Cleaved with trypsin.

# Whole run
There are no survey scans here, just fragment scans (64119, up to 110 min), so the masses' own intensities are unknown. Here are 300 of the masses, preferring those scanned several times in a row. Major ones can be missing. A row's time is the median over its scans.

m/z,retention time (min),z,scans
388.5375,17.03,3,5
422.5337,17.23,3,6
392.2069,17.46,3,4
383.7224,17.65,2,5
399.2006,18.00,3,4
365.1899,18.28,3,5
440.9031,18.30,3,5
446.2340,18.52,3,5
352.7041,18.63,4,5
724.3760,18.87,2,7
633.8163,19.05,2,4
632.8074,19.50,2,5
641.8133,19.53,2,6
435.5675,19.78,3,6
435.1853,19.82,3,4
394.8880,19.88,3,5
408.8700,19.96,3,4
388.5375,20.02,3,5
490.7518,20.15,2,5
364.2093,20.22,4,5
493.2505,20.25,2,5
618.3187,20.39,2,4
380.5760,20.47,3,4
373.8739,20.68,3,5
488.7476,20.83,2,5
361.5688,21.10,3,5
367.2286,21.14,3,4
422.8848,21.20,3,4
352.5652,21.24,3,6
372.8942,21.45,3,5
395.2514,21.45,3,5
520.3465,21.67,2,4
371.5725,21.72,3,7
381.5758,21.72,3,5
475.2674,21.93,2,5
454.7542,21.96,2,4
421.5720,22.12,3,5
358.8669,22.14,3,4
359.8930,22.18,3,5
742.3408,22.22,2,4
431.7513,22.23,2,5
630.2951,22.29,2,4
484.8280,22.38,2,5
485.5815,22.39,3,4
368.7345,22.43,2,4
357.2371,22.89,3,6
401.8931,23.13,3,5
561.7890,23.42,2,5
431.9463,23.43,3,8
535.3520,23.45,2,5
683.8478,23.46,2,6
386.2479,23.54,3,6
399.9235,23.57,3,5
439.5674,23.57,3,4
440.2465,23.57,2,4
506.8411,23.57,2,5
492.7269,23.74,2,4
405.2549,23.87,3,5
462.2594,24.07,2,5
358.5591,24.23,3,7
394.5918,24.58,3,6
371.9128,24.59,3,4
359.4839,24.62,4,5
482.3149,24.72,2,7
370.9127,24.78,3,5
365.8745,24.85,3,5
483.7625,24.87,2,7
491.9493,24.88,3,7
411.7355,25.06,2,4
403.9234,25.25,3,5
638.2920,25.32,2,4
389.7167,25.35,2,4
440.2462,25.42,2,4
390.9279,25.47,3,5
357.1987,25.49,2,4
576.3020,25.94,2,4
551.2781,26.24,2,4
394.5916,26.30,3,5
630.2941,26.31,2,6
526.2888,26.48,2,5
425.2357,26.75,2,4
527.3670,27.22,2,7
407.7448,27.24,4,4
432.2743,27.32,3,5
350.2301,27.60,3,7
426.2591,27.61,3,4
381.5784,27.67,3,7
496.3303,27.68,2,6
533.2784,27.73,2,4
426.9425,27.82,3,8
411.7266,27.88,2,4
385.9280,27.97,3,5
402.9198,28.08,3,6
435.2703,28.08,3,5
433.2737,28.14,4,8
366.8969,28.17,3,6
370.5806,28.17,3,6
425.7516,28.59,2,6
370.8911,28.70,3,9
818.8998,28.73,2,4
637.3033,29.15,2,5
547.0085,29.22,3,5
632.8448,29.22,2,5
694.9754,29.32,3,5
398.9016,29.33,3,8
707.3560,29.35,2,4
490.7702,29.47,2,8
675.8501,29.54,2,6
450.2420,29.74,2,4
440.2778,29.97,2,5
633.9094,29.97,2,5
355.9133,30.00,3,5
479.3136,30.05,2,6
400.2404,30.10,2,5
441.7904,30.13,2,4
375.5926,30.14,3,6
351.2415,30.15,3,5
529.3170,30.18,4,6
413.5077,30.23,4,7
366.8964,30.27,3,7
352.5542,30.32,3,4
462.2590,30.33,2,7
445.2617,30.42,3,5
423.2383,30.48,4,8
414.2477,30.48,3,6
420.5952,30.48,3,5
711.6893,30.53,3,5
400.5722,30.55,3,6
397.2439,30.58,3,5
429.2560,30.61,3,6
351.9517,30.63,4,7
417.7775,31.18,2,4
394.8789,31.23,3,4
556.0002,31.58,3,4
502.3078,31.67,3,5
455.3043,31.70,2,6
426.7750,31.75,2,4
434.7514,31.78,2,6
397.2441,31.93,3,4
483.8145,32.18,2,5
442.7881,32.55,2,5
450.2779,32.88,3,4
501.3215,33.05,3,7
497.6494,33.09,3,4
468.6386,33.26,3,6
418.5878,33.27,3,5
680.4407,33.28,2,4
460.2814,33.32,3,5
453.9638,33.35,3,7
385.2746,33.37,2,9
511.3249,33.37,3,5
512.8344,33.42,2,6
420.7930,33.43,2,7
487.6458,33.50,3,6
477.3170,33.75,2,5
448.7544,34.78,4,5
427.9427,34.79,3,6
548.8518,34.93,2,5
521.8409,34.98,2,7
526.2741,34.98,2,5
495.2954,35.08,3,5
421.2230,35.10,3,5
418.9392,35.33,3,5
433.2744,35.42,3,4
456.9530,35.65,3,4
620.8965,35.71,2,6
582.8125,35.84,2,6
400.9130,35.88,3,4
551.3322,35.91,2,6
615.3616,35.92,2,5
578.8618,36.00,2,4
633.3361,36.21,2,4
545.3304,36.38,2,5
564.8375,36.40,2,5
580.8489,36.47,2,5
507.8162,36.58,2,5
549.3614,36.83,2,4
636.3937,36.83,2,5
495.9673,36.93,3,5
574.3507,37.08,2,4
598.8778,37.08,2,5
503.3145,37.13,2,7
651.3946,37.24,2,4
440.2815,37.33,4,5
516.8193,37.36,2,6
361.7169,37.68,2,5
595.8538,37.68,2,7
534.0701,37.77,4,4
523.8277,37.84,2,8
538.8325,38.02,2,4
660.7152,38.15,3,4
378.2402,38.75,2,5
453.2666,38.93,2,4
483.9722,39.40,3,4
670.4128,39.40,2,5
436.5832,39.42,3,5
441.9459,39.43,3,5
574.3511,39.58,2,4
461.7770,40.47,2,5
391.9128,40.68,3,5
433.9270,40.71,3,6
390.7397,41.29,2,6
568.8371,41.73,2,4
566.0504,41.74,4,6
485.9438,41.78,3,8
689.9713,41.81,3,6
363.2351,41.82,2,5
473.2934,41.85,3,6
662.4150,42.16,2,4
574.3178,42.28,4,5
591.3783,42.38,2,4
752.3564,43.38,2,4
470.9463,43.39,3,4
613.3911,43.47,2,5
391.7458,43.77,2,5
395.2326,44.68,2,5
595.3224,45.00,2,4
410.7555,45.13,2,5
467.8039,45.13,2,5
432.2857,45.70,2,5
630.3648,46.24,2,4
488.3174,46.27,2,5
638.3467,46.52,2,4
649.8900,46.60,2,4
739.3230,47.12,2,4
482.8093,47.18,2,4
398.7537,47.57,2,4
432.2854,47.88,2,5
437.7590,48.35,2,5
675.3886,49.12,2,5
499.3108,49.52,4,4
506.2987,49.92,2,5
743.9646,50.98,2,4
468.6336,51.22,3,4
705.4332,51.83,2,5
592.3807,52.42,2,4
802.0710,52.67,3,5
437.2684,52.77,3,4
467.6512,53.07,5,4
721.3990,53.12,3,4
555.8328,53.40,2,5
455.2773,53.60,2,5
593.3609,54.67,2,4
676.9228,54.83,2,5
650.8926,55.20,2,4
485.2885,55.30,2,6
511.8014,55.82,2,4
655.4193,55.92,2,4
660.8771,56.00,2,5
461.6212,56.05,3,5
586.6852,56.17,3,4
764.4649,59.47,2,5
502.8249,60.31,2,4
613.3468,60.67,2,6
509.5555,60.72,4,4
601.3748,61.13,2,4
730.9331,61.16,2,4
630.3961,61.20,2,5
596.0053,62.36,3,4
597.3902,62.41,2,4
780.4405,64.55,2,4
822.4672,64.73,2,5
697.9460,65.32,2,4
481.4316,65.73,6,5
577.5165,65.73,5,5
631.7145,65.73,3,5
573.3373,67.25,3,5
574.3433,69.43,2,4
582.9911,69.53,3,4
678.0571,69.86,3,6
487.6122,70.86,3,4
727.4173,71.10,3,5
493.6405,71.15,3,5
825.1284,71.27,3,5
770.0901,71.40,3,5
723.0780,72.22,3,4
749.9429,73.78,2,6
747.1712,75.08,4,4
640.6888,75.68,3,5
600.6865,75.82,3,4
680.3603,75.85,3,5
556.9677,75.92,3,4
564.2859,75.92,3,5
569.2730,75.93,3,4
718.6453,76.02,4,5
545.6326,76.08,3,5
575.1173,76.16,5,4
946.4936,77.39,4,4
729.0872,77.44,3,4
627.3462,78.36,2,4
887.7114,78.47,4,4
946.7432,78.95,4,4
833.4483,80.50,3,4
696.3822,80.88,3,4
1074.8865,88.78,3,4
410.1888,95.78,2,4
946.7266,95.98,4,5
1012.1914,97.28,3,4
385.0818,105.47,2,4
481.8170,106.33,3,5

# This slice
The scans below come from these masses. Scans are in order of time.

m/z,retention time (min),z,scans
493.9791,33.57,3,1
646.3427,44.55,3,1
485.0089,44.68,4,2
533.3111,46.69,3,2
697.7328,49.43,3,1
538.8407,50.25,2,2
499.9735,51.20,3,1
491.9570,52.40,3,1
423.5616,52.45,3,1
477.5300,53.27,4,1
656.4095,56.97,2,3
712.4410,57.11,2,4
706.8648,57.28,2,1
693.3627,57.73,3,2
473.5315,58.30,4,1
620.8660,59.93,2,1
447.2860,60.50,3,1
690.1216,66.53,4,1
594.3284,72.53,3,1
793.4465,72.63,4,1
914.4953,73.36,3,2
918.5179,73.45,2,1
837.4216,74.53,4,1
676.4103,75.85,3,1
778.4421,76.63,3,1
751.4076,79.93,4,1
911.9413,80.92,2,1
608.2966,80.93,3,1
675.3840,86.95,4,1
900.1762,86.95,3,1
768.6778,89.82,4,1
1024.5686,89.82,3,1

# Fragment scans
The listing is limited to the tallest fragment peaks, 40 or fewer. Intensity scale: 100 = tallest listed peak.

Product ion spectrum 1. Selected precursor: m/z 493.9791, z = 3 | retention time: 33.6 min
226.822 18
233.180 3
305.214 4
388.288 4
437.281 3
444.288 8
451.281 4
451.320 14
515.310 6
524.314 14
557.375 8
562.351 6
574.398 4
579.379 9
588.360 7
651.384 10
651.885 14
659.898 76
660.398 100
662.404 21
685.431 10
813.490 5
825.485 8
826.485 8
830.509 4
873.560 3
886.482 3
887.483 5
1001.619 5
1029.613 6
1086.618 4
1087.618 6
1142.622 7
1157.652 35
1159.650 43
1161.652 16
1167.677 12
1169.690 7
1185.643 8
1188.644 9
ID: (+304.21)-RLQQAQK(+304.21)
Match confidence: 0.70
Next best: (+304.21)-LRQQAQK(+304.21) [0.20]
Different peptides fit this precursor.
Marked peaks under the best match:
451.320  y1
685.431  b3-NH3
579.379  y2
557.375  b2-NH3
562.351  y2-NH3
1029.613  b6
515.310  b6(2+)
1001.619  a6
813.490  b4-NH3
305.214  cleaved tag
451.281  b5(2+)
574.398  b2
830.509  b4

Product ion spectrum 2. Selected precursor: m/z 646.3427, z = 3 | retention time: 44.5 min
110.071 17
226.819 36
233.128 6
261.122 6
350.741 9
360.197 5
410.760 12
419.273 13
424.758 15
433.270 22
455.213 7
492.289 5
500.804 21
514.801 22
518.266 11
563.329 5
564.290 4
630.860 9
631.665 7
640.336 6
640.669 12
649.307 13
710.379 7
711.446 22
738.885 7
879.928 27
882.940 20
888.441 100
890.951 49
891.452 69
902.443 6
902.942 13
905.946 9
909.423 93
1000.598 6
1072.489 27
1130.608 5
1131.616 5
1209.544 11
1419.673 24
ID: (+304.21)-GRPLHYPYMGTGAGR
Match confidence: 0.99
Next best: n/a
Marked peaks:
909.423  y9
1072.489  y10
1419.673  y13
433.270  b5(2+)
514.801  b6(2+)
711.446  b4-NH3
110.071  imm(H)
424.758  b5-NH3(2+)
649.307  y7
640.669  precursor-NH3(3+)
1209.544  y11
518.266  y6
455.213  y9(2+)
710.379  b9(2+)
738.885  b10(2+)
261.122  int. YP
640.336  precursor-H2O(3+)
233.128  int. YP-CO
360.197  y4
563.329  b7(2+)

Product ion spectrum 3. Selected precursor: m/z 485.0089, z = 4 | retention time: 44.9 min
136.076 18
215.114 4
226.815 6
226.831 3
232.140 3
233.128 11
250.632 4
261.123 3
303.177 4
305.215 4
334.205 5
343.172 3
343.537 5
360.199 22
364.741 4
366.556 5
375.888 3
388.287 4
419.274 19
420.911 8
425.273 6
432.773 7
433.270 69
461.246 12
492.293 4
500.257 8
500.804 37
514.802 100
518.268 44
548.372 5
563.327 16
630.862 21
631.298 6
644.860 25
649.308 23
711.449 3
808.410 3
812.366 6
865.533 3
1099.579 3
Same neutral mass as scan 2, in a different charge state and at about the same time. Shared peaks include scan 2's b5(2+), b6(2+), b7(2+), y4, y6 and y7.
ID: (+304.21)-GRPLHYPYMGTGAGR
Match confidence: 0.99
Next best: n/a
Marked peaks:
514.802  b6(2+)
433.270  b5(2+)
518.268  y6
644.860  b8(2+)
649.308  y7
360.199  y4
136.076  imm(Y)
563.327  b7(2+)
461.246  y5
233.128  int. YP-CO
500.257  y6-H2O
631.298  y7-H2O
812.366  y8
343.537  b6(3+)
305.215  cleaved tag
364.741  b4(2+)
250.632  y6-H2O(2+)
215.114  y2-NH3
303.177  y3
232.140  y2
375.888  b7(3+)
711.449  b4-NH3
865.533  b5
261.123  int. YP
343.172  y4-NH3

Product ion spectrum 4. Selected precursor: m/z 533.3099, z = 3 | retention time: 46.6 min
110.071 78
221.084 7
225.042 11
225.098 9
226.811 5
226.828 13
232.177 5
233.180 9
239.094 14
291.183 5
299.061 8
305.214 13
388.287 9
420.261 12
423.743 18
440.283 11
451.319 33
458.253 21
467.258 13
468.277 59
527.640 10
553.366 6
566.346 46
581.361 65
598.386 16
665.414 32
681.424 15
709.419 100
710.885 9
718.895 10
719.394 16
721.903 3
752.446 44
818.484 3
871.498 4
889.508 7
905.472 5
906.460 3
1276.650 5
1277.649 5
ID: (+304.21)-YLQHSVDK(+304.21)
Match confidence: 0.99
Next best: n/a
Marked peaks:
709.419  b3
110.071  imm(H)
581.361  b2
468.277  b1
566.346  y2
752.446  y4
451.319  y1
665.414  y3
458.253  b5-H2O(2+)
423.743  b4(2+)
681.424  a3
467.258  b5(2+)
305.214  cleaved tag
440.283  a1
527.640  precursor-NH3(3+)
225.098  int. HS
889.508  y5
553.366  a2
871.498  y5-H2O

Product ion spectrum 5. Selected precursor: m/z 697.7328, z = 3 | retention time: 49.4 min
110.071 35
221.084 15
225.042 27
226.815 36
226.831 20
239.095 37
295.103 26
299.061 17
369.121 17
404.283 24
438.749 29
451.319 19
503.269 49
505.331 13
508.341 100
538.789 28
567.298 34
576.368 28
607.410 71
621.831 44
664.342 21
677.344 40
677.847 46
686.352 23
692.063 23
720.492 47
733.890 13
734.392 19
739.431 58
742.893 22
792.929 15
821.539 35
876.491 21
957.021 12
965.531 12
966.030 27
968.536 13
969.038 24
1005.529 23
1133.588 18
ID: (+304.21)-VTAYHEAGHTLVGK(+304.21)
Match confidence: 0.99
Next best: n/a
Marked peaks:
508.341  y2
607.410  y3
739.431  b4
503.269  b6(2+)
720.492  y4
677.847  b10-H2O(2+) iso1
677.344  b10-H2O(2+)
821.539  y5
110.071  imm(H)
567.298  b8(2+)
438.749  b5(2+)
576.368  b3
538.789  b7(2+)
404.283  b1
692.063  precursor-NH3(3+)
1005.529  b6
686.352  b10(2+)
742.893  b11(2+)
876.491  b5
734.392  b11-H2O(2+) iso1
451.319  y1
1133.588  b8
505.331  b2
733.890  b11-H2O(2+)

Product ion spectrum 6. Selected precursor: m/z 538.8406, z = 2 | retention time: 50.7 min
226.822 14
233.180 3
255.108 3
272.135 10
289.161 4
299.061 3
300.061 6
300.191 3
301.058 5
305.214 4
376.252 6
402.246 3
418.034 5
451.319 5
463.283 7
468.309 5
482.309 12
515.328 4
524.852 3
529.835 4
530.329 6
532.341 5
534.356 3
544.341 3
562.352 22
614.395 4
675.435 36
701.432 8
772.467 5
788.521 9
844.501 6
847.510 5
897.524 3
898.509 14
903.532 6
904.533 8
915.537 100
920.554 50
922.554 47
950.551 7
ID: (+304.21)-ASVILNR
Match confidence: 0.90
Next best: (+304.21)-ASVLINR [0.10]
These differ only by I and L, which have the same mass.
Marked peaks under the best match:
675.435  b4
562.352  b3
272.135  y2-NH3
788.521  b5
701.432  y6
463.283  b2
530.329  precursor-NH3(2+)
376.252  b1
529.835  precursor-H2O(2+)
289.161  y2
614.395  y5
305.214  cleaved tag
515.328  y4
544.341  b3-H2O
300.191  int. SVI
402.246  y3
534.356  a3

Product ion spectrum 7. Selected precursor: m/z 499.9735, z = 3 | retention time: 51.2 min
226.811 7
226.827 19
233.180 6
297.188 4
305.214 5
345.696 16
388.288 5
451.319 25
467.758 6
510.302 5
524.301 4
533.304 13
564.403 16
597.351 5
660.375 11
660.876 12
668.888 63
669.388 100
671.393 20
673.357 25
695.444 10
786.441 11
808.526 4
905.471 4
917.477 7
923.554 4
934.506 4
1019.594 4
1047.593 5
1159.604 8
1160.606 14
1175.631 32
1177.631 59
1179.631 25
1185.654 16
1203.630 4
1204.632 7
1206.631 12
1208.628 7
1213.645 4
ID: (+304.21)-NRDIMLK(+304.21)
Match confidence: 0.99
Next best: n/a
Marked peaks:
451.319  y1
673.357  b3-NH3
564.403  y2
345.696  b3(2+)
786.441  b4-NH3
695.444  y3
917.477  b5-NH3
467.758  b5(2+)
305.214  cleaved tag
1047.593  b6
808.526  y4
524.301  b6(2+)
1019.594  a6
934.506  b5
923.554  y5

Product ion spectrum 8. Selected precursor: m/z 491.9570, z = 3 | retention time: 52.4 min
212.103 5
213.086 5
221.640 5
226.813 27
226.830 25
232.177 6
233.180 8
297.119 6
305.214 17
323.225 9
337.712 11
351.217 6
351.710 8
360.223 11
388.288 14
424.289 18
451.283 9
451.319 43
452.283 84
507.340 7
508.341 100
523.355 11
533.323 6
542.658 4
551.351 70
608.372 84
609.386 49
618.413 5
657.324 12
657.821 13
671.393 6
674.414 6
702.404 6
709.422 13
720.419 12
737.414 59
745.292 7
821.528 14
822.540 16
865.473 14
ID: (+304.21)-FVGEQTGK(+304.21)
Match confidence: 0.99
Next best: n/a
Marked peaks:
508.341  y2
452.283  b1
608.372  b3
551.351  b2
737.414  b4
609.386  y3
451.319  y1
424.289  a1
305.214  cleaved tag
865.473  b5
709.422  a4
720.419  y4-NH3
360.223  y4-H2O(2+)
523.355  a2

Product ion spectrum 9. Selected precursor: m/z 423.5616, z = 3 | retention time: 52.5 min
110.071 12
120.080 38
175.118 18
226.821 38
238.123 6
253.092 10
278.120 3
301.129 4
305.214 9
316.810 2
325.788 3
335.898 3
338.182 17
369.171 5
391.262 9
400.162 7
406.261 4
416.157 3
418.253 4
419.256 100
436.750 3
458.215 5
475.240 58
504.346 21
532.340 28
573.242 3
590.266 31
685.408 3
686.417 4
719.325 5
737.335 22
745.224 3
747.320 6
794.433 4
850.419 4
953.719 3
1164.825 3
ID: (+304.21)-NIFDHYR
Match confidence: 0.99
Next best: n/a
Marked peaks:
419.256  b1
475.240  y3
120.080  imm(F)
590.266  y4
532.340  b2
737.335  y5
504.346  a2
175.118  y1
338.182  y2
110.071  imm(H)
253.092  int. DH
391.262  a1
305.214  cleaved tag
400.162  int. FDH
238.123  y3(2+)
719.325  y5-H2O
458.215  y3-NH3
369.171  y5(2+)
850.419  y6
301.129  int. HY
794.433  b4
416.157  int. DHY
573.242  y4-NH3

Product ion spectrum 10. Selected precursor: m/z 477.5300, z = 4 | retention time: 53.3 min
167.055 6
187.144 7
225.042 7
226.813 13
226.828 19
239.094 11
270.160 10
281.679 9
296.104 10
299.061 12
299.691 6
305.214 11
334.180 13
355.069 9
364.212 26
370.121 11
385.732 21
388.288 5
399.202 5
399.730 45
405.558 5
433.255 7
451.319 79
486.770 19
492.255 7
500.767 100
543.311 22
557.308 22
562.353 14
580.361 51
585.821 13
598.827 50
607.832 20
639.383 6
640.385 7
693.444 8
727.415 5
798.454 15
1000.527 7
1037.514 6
ID: (+304.21)-RHEAW(+15.99)ITLEK(+304.21)
Match confidence: 0.90
Next best: n/a
Marked peaks:
500.767  b5(2+)
451.319  y1
580.361  y2
598.827  b7-H2O(2+)
399.730  b4(2+)
364.212  b3(2+)
557.308  b6(2+)
607.832  b7(2+)
798.454  b4
562.353  y2-H2O
334.180  b5(3+)
305.214  cleaved tag
281.679  y2-H2O(2+)
693.444  y3
1000.527  b5
492.255  b5-NH3(2+)
299.691  b2(2+)
405.558  b7(3+)
727.415  b3

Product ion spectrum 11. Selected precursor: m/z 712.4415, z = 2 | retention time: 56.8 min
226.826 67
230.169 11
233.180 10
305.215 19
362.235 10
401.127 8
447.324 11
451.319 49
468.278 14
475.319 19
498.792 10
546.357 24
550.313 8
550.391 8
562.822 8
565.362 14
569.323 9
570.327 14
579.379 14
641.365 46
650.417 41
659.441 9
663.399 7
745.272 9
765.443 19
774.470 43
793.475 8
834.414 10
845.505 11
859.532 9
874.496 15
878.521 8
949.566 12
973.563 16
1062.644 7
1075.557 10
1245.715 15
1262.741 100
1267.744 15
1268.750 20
ID: (+304.21)-GIALDAQK(+304.21)
Match confidence: 0.99
Next best: n/a
Marked peaks:
451.319  y1
774.470  b5
650.417  y3
546.357  b3
475.319  b2
305.215  cleaved tag
765.443  y4
973.563  b7
579.379  y2
949.566  y6
447.324  a2
845.505  b6
362.235  b1
659.441  b4
878.521  y5
1062.644  y7

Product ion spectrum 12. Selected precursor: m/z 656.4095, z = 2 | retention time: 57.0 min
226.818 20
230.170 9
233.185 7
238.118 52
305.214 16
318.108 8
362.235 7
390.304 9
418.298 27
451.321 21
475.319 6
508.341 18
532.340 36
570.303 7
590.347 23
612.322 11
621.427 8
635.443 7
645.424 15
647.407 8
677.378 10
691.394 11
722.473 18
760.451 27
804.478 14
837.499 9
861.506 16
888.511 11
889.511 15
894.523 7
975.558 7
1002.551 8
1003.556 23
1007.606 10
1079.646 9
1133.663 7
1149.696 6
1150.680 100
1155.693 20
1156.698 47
ID: (+304.21)-GIDTLGK(+304.21)
Match confidence: 0.99
Next best: n/a
Marked peaks:
590.347  b3
451.321  y1
508.341  y2
722.473  y4
861.506  b6
305.214  cleaved tag
804.478  b5
691.394  b4
837.499  y5
621.427  y3
647.407  precursor-H2O(2+)
362.235  b1
475.319  b2

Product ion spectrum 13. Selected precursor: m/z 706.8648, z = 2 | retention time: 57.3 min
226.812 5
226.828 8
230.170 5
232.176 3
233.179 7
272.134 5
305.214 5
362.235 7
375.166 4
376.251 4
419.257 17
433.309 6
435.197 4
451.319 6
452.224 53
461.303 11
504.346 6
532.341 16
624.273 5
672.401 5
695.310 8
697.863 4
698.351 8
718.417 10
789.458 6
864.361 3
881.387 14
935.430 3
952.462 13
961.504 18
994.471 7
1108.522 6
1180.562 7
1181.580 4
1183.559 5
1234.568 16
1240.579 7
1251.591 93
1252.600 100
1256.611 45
ID: (+304.21)-NIWAGDYNR
Match confidence: 0.99
Next best: n/a
Marked peaks:
452.224  y3
961.504  b6
419.257  b1
532.341  b2
881.387  y7
718.417  b3
695.310  y6
698.351  precursor-NH3(2+)
994.471  y8
789.458  b4
504.346  a2
272.134  y2-NH3
624.273  y5
305.214  cleaved tag
697.863  precursor-H2O(2+)
435.197  y3-NH3
864.361  y7-NH3

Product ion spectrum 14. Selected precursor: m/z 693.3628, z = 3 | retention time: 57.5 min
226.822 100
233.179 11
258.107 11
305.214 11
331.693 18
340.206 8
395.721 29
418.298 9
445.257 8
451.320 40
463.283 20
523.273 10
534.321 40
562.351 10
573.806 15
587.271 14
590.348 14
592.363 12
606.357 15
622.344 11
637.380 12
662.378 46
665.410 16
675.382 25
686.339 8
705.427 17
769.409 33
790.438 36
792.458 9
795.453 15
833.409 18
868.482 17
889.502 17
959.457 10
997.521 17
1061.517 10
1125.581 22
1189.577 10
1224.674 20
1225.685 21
ID: (+304.21)-GTAQQVQEVFVGM(+15.99)AHR
Match confidence: 0.99
Next best: n/a
Marked peaks:
662.378  b4
534.321  b3
790.438  b5
769.409  y7-CH4SO
1125.581  y10-CH4SO
463.283  b2
833.409  y7
997.521  y9-CH4SO
889.502  b6
868.482  y8-CH4SO
587.271  y5
622.344  y6-CH4SO
305.214  cleaved tag
1061.517  y9
523.273  y5-CH4SO
1189.577  y10
686.339  y6
Probable co-eluting peptide: (+304.21)-VAMVSM(+15.99)TGSVSAGEK(+304.21)/3 at m/z 693.38, with y1 451.320, b3 606.357, y3 637.380, b4 705.427, b5 792.458, y5 795.453

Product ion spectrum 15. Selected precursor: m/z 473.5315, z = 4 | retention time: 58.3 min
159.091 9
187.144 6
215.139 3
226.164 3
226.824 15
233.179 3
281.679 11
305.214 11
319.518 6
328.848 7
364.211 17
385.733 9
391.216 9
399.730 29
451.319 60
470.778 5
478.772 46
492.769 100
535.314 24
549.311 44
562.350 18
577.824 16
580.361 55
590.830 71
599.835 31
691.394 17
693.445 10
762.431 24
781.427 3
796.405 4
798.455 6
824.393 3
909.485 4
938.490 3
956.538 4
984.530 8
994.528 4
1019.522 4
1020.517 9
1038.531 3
Against scan 10, the neutral mass is about 15.99 Da lighter. Shared peaks include scan 10's b3(2+), b4, b4(2+), y1, y2 and y3. Moved by the same mass, divided by the ion's charge: that scan's b5 to 984.530, b5(2+) to 492.769, b5(3+) to 328.848, b6(2+) to 549.311, b7(2+) to 599.835.
ID: (+304.21)-RHEAWITLEK(+304.21)
Match confidence: 0.99
Next best: n/a
Marked peaks:
492.769  b5(2+)
590.830  b7-H2O(2+)
451.319  y1
580.361  y2
549.311  b6(2+)
599.835  b7(2+)
399.730  b4(2+)
562.350  y2-H2O
364.211  b3(2+)
305.214  cleaved tag
281.679  y2-H2O(2+)
693.445  y3
159.091  imm(W)
391.216  b4-NH3(2+)
984.530  b5
328.848  b5(3+)
798.455  b4
187.144  int. IT-CO
956.538  a5
215.139  int. IT
781.427  b4-NH3
226.164  y1(2+)

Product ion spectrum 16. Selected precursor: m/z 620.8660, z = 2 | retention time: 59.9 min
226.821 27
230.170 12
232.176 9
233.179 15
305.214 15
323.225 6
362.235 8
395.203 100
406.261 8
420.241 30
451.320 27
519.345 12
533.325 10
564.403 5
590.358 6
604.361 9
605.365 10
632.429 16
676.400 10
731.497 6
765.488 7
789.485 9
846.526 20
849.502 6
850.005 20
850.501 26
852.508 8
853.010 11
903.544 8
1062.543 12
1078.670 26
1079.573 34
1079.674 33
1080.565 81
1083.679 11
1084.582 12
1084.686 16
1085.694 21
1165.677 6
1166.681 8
ID: (+304.21)-TLIVDGYR
Match confidence: 0.99
Next best: n/a
Marked peaks:
395.203  y3
846.526  b5
632.429  b3
305.214  cleaved tag
519.345  b2
903.544  b6
406.261  b1
731.497  b4

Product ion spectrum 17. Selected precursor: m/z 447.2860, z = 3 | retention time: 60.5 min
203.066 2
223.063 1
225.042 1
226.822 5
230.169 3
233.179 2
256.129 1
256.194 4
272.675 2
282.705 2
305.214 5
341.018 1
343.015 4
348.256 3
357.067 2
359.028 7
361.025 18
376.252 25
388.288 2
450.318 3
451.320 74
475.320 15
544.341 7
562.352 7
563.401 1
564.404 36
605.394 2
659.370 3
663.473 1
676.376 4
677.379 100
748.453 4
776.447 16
ID: (+304.21)-AVSDVLK(+304.21)
Match confidence: 0.99
Next best: n/a
Marked peaks:
677.379  b4
451.320  y1
564.404  y2
376.252  b1
776.447  b5
475.320  b2
562.352  b3
544.341  b3-H2O
305.214  cleaved tag
748.453  a5
659.370  b4-H2O
348.256  a1
282.705  y2(2+)
203.066  int. SD
663.473  y3

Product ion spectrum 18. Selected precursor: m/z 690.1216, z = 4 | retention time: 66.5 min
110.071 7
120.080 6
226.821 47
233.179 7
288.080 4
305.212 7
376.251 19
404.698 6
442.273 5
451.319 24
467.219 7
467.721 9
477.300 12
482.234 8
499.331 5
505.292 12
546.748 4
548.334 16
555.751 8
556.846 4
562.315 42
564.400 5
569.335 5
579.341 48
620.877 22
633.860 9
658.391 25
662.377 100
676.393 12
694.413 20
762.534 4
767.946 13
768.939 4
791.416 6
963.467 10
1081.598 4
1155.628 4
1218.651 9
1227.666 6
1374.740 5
ID: (+304.21)-TAAQDGDM(+15.99)IFFGADNK(+304.21)K(+304.21)
Match confidence: 0.98
Next best: n/a
Marked peaks:
662.377  int. DNK(+304.21)
658.391  b4-H2O
451.319  y1
620.877  y6(2+)
694.413  y7(2+)
548.334  b3
767.946  y8(2+)
477.300  b2
676.393  b4
963.467  b7
305.212  cleaved tag
791.416  b5
120.080  imm(F)
499.331  y3(2+)
556.846  y4(2+)
288.080  int. DGD

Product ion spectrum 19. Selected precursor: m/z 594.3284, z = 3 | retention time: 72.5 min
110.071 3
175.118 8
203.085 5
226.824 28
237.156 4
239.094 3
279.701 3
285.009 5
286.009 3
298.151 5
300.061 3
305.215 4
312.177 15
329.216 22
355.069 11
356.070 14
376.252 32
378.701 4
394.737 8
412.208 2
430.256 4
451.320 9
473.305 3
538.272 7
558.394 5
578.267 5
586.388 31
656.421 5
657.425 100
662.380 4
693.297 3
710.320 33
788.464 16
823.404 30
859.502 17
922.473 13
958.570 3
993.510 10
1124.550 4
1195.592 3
ID: (+304.21)-APIAMAVLDGPEHR
Match confidence: 0.99
Next best: n/a
Marked peaks:
657.425  b4
710.320  y6
376.252  b1
586.388  b3
823.404  y7
859.502  b6
788.464  b5
312.177  y2
922.473  y8
993.510  y9
175.118  y1
538.272  y4
558.394  a3
203.085  int. AM
298.151  y5(2+)
578.267  y5-NH3
305.215  cleaved tag
1124.550  y10
958.570  b7
110.071  imm(H)
1195.592  y11
473.305  b2
693.297  y6-NH3
412.208  y7(2+)

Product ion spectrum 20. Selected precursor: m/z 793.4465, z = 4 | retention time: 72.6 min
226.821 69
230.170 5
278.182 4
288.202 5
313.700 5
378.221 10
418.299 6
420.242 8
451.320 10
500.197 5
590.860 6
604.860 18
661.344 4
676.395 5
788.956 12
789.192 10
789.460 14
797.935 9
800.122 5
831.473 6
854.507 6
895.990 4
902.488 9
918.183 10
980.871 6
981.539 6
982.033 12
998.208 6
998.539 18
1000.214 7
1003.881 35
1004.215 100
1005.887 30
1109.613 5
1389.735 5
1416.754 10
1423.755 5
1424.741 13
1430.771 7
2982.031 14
ID: (+304.21)-DLK(+304.21)NEPSSDK(+304.21)LEQIMNIQR
Match confidence: 0.90
Next best: n/a
Marked peaks:
604.860  b5(2+)
789.460  y10(2+) iso1
788.956  y10(2+)
982.033  y14(2+)
789.192  precursor-NH3(4+)
902.488  y7
797.935  b9(2+)
420.242  b1
676.395  b10(3+)
661.344  y5

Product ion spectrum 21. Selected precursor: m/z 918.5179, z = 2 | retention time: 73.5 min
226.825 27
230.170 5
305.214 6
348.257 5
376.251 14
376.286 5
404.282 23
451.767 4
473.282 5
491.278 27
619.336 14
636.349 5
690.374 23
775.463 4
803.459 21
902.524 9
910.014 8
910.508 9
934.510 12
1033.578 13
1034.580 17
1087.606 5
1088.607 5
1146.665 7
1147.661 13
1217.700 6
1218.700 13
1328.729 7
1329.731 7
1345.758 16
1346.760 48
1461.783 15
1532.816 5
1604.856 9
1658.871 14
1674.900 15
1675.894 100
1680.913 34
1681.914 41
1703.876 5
ID: (+304.21)-ADQAIVGQLYGAGIR
Match confidence: 0.99
Next best: n/a
Marked peaks:
491.278  b2
690.374  b4
803.459  b5
1034.580  y10 iso1
1345.758  y13
376.251  b1
619.336  b3
1033.578  y10
934.510  y9
902.524  b6
1329.731  y13-NH3 iso1
1146.665  y11
1328.729  y13-NH3
305.214  cleaved tag
1217.700  y12
348.257  a1
636.349  y6
1088.607  b8 iso1
1087.606  b8
473.282  y5
775.463  a5

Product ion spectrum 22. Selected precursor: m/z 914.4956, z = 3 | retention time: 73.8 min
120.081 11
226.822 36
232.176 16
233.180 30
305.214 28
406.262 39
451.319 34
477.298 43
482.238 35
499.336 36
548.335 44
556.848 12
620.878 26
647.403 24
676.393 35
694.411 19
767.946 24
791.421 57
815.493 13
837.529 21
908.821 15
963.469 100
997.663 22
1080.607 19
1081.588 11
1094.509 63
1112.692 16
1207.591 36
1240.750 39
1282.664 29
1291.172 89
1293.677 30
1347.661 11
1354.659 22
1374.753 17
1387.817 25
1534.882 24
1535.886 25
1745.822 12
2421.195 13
Compared with scan 18, this peptide measures about 15.99 Da lighter. Shared peaks include that scan's b5, b7, y1, y3(2+), y4(2+), y6(2+), y7(2+) and y8(2+).
ID: (+304.21)-TAAQDGDMIFFGADNK(+304.21)K(+304.21)
Match confidence: 0.99
Next best: n/a
Marked peaks:
963.469  b7
1094.509  b8
791.421  b5
548.335  b3
477.298  b2
406.262  b1
1240.750  y6
1207.591  b9
499.336  y3(2+)
676.393  b4
451.319  y1
305.214  cleaved tag
620.878  y6(2+)
1535.886  y8 iso1
1387.817  y7
1534.882  y8
767.946  y8(2+)
1354.659  b10
997.663  y3
694.411  y7(2+)
1112.692  y4
908.821  precursor-NH3(3+)
556.848  y4(2+)
120.081  imm(F)

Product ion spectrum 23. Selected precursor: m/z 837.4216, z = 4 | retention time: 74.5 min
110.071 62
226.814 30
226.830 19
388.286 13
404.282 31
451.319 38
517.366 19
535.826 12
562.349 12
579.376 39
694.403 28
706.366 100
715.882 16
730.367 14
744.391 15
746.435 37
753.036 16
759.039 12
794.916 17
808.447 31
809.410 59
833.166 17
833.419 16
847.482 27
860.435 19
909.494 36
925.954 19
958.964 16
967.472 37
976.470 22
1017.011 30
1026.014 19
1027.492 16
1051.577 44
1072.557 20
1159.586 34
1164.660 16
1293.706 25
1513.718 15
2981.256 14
ID: (+304.21)-VLNDTFGIEHGTMMTVHSYTNDQK(+304.21)
Match confidence: 0.99
Next best: n/a
Marked peaks:
110.071  imm(H)
1051.577  b7
579.376  y2
451.319  y1
746.435  b4
967.472  b15-H2O(2+)
909.494  y5
1159.586  y7
404.282  b1
808.447  y4
1017.011  b16-H2O(2+)
694.403  y3
847.482  b5
1293.706  b9
1072.557  y6
925.954  b14(2+)
860.435  b13(2+)
517.366  b2
1026.014  b16(2+)
833.166  precursor-NH3(4+)
794.916  b12(2+)
715.882  b10(2+)
1164.660  b8
833.419  precursor-NH3(4+) iso1
958.964  y14(2+)
1027.492  y15(2+)
744.391  b11(2+)
759.039  b18(3+)
562.349  y2-NH3

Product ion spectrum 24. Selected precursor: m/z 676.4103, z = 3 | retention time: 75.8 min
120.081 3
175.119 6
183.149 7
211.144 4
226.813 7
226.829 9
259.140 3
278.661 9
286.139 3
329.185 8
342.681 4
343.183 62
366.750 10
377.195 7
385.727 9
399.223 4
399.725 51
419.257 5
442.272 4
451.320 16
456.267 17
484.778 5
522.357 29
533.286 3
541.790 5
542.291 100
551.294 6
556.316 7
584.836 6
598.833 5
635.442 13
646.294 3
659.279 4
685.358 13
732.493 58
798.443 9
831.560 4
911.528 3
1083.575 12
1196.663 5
ID: (+304.21)-NHEIIGDIVPLAK(+304.21)
Match confidence: 0.99
Next best: n/a
Marked peaks:
542.291  b7(2+)
343.183  b3(2+)
732.493  y4
399.725  b4(2+)
522.357  y2
456.267  b5(2+)
451.320  y1
685.358  b3
635.442  y3
1083.575  b7
366.750  y4(2+)
278.661  b2(2+)
798.443  b4
556.316  b2
183.149  int. PL-CO
419.257  b1
1196.663  b8
598.833  b8(2+)
484.778  b6(2+)
211.144  int. PL
831.560  y5
399.223  int. IIGD
911.528  b5
286.139  int. IGD
533.286  b7-H2O(2+)

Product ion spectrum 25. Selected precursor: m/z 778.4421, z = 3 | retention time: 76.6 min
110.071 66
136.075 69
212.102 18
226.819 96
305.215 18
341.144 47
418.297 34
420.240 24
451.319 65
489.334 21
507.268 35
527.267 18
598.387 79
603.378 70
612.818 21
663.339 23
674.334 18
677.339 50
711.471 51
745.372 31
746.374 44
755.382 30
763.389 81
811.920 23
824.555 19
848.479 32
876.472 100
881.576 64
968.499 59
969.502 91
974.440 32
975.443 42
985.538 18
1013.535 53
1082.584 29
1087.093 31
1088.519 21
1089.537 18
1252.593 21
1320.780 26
ID: (+304.21)-DQGTGIHPNEVGLLFK(+304.21)
Match confidence: 0.99
Next best: n/a
Marked peaks:
876.472  b6
763.389  b5
598.387  y2
110.071  imm(H)
451.319  y1
881.576  y5
1013.535  b7
711.471  y3
677.339  b10(2+)
341.144  int. PNE
507.268  b7(2+)
848.479  a6
745.372  b5-H2O
755.382  b12(2+)
1320.780  y9
420.240  b1
811.920  b13(2+)
612.818  b9(2+)
824.555  y4
305.215  cleaved tag
985.538  a7
212.102  int. PN
Probable co-eluting peptide: (+304.21)-IANYSDIYINDAFGASHR/3 at m/z 777.73, with b2 489.334, y5 527.267, b3 603.378, y6 674.334, b6 968.499, y9 974.440

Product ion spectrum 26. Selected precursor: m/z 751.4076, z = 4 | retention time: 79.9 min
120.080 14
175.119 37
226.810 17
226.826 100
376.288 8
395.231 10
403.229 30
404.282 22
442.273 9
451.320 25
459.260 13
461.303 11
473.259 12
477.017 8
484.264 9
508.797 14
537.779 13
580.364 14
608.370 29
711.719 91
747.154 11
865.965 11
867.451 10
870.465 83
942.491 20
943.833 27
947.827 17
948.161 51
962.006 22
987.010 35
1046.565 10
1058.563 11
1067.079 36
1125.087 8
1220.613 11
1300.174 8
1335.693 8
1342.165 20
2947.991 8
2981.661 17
ID: (+304.21)-VGFFN(+0.98)PIASEK(+304.21)EEGTRLDLDR
Match confidence: 0.90
Next best: n/a
Marked peaks:
711.719  y16(3+)
870.465  b5
175.119  y1
1067.079  y16(2+)
403.229  y3
608.370  b3
404.282  b1
962.006  y14(2+)
120.080  imm(F)
537.779  y9(2+)
473.259  y8(2+)
747.154  precursor-NH3(4+)
461.303  b2
1058.563  y16-NH3(2+)
376.288  a1
1300.174  y20(2+)

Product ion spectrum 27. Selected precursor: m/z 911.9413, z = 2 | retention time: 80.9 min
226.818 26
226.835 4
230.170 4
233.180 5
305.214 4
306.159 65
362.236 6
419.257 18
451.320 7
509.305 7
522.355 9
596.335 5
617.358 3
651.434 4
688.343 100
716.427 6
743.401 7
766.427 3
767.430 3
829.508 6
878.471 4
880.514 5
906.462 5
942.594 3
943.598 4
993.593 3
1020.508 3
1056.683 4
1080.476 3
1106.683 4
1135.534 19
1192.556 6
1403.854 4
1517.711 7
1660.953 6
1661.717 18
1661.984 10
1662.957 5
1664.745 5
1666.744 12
ID: (+304.21)-GFSFYNDGPLDMR
Match confidence: 0.99
Next best: n/a
Marked peaks:
688.343  y6
306.159  y2
1135.534  b7
1517.711  b11
509.305  b2
743.401  b4
1192.556  b8
362.236  b1
906.462  b5
596.335  b3
305.214  cleaved tag
878.471  a5
1020.508  b6
1080.476  y9

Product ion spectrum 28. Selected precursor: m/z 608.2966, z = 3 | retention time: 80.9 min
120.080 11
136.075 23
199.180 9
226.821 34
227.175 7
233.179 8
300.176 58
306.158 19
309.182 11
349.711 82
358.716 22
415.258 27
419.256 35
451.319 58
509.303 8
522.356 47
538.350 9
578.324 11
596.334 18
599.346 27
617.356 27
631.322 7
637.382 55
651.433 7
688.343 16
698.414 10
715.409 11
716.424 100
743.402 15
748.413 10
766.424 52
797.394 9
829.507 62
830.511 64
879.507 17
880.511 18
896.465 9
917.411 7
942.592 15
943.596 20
The same neutral mass as scan 27, in a different charge state and at about the same time. Recurring here: that scan's b2, b3, b4, y2 and y6.
ID: (+304.21)-GFSFYNDGPLDMR
Match confidence: 0.90
Next best: n/a
Marked peaks:
136.075  imm(Y)
306.158  y2
596.334  b3
688.343  y6
743.402  b4
578.324  b3-H2O
120.080  imm(F)
715.409  a4
509.303  b2
631.322  y5
917.411  y8
Probable co-eluting peptide: (+304.21)-NPTVLLIEDAK(+304.21)/3 at m/z 607.70, with y1 451.319, y2 522.356, b3 617.356, y3 637.382, b4 716.424, y4 766.424, b5 829.507, y5 879.507, b6 942.592

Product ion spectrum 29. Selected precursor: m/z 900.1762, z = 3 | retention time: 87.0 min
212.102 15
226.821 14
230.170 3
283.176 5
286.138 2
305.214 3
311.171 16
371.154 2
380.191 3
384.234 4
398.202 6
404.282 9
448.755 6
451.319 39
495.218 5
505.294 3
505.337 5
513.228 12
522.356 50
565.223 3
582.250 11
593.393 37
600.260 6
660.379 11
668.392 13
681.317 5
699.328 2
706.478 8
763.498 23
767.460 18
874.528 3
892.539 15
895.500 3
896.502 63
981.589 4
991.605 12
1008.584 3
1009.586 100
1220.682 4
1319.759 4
ID: (+304.21)-VTYVEIPNVSDSVVEGLAAK(+304.21)
Match confidence: 0.99
Next best: n/a
Marked peaks:
1009.586  b6
896.502  b5
522.356  y2
451.319  y1
593.393  y3
763.498  y5
767.460  b4
311.171  int. PNV
212.102  int. PN
892.539  y6
668.392  b3
513.228  int. PNVSD
991.605  y7
404.282  b1
706.478  y4
600.260  int. PNVSDS
398.202  int. PNVS
1220.682  b8
981.589  a6
1319.759  b9
305.214  cleaved tag
874.528  y6-H2O
286.138  int. VEG

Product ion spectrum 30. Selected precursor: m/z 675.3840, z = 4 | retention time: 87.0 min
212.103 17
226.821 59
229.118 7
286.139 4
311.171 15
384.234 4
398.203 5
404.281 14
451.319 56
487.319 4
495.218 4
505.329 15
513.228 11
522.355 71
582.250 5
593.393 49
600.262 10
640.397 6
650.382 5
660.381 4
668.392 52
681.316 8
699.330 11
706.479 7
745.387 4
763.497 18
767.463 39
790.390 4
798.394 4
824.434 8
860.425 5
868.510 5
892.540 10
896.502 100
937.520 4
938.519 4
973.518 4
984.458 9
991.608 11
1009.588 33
Same neutral mass as scan 29, at another charge and at about the same time. Shared peaks include scan 29's b6, y1, y2, y3, y4, y5, y6 and y7.
ID: (+304.21)-VTYVEIPNVSDSVVEGLAAK(+304.21)
Match confidence: 0.99
Next best: n/a
Marked peaks:
896.502  b5
522.355  y2
451.319  y1
668.392  b3
593.393  y3
767.463  b4
1009.588  b6
763.497  y5
212.103  int. PN
311.171  int. PNV
505.329  b2
404.281  b1
513.228  int. PNVSD
991.608  y7
892.540  y6
600.262  int. PNVSDS
706.479  y4
229.118  int. VE
640.397  a3
868.510  a5
650.382  b3-H2O
398.203  int. PNVS
487.319  b2-H2O
286.139  int. VEG

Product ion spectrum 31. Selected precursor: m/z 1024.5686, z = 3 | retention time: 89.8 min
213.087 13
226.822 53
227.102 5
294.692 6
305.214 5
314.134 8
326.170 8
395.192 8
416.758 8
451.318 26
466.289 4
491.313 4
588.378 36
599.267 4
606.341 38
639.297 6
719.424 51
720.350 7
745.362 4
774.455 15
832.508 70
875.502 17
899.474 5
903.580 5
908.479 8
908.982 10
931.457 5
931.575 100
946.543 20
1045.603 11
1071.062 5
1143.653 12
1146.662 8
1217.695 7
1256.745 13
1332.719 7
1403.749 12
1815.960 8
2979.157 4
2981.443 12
ID: (+304.21)-SVDILVPDLPESVADATVATWHK(+304.21)
Match confidence: 0.99
Next best: n/a
Marked peaks:
931.575  b6
832.508  b5
719.424  b4
606.341  b3
588.378  y2
451.318  y1
946.543  y5
875.502  y4
774.455  y3
1256.745  b9
213.087  int. PD
1403.749  y10
1143.653  b8
1045.603  y6
908.982  y14(2+) iso1
908.479  y14(2+)
1146.662  y7
314.134  int. PES
326.170  int. PDL
1815.960  y14
1217.695  y8
1332.719  y9
294.692  y2(2+)
639.297  int. PDLPES
1071.062  y17(2+)
899.474  y14-H2O(2+)
305.214  cleaved tag
903.580  a6
227.102  int. PE
599.267  int. PESVAD
491.313  b2

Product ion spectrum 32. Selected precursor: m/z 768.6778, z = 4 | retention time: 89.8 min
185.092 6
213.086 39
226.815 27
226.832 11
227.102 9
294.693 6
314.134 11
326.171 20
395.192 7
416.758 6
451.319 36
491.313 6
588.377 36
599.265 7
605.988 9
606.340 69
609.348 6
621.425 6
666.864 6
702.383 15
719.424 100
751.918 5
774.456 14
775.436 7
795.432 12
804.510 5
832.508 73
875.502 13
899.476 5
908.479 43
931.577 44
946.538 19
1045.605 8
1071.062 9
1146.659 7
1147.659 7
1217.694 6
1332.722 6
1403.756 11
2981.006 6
Same neutral mass as scan 31, in a different charge state and at about the same time. The peaks in common include that scan's y5, y6, y7, y8, y9, y10, y14(2+) and y17(2+).
ID: (+304.21)-SVDILVPDLPESVADATVATWHK(+304.21)
Match confidence: 0.99
Next best: n/a
Marked peaks:
719.424  b4
832.508  b5
606.340  b3
931.577  b6
908.479  y14(2+)
213.086  int. PD
588.377  y2
451.319  y1
326.171  int. PDL
946.538  y5
702.383  y10(2+)
774.456  y3
875.502  y4
795.432  y12(2+)
314.134  int. PES
1403.756  y10
227.102  int. PE
1071.062  y17(2+)
605.988  y14(3+)
1045.605  y6
1147.659  y7 iso1
1146.659  y7
599.265  int. PESVAD
1217.694  y8
491.313  b2
1332.722  y9
666.864  y9(2+)
185.092  int. PD-CO
294.693  y2(2+)
609.348  y8(2+)
751.918  y11(2+)
899.476  y14-H2O(2+)
804.510  a5

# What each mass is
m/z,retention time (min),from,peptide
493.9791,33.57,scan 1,(+304.21)-RLQQAQK(+304.21) (uncertain)
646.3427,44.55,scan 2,(+304.21)-GRPLHYPYMGTGAGR
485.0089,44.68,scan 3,(+304.21)-GRPLHYPYMGTGAGR
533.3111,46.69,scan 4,(+304.21)-YLQHSVDK(+304.21)
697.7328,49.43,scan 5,(+304.21)-VTAYHEAGHTLVGK(+304.21)
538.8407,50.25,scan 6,(+304.21)-ASVILNR
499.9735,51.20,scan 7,(+304.21)-NRDIMLK(+304.21)
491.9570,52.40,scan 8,(+304.21)-FVGEQTGK(+304.21)
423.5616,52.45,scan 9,(+304.21)-NIFDHYR
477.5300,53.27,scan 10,(+304.21)-RHEAW(+15.99)ITLEK(+304.21)
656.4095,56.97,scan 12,(+304.21)-GIDTLGK(+304.21)
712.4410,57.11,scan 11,(+304.21)-GIALDAQK(+304.21)
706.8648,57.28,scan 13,(+304.21)-NIWAGDYNR
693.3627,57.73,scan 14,(+304.21)-GTAQQVQEVFVGM(+15.99)AHR
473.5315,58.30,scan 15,(+304.21)-RHEAWITLEK(+304.21)
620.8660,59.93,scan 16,(+304.21)-TLIVDGYR
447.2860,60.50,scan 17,(+304.21)-AVSDVLK(+304.21)
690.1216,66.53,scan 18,(+304.21)-TAAQDGDM(+15.99)IFFGADNK(+304.21)K(+304.21)
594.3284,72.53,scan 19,(+304.21)-APIAMAVLDGPEHR
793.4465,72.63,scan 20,(+304.21)-DLK(+304.21)NEPSSDK(+304.21)LEQIMNIQR
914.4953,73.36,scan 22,(+304.21)-TAAQDGDMIFFGADNK(+304.21)K(+304.21)
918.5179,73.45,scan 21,(+304.21)-ADQAIVGQLYGAGIR
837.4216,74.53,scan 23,(+304.21)-VLNDTFGIEHGTMMTVHSYTNDQK(+304.21)
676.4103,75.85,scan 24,(+304.21)-NHEIIGDIVPLAK(+304.21)
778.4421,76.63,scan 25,(+304.21)-DQGTGIHPNEVGLLFK(+304.21)
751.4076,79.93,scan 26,(+304.21)-VGFFN(+0.98)PIASEK(+304.21)EEGTRLDLDR
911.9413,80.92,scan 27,(+304.21)-GFSFYNDGPLDMR
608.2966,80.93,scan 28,(+304.21)-GFSFYNDGPLDMR
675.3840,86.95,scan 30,(+304.21)-VTYVEIPNVSDSVVEGLAAK(+304.21)
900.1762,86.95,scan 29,(+304.21)-VTYVEIPNVSDSVVEGLAAK(+304.21)
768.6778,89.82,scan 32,(+304.21)-SVDILVPDLPESVADATVATWHK(+304.21)
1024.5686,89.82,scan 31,(+304.21)-SVDILVPDLPESVADATVATWHK(+304.21)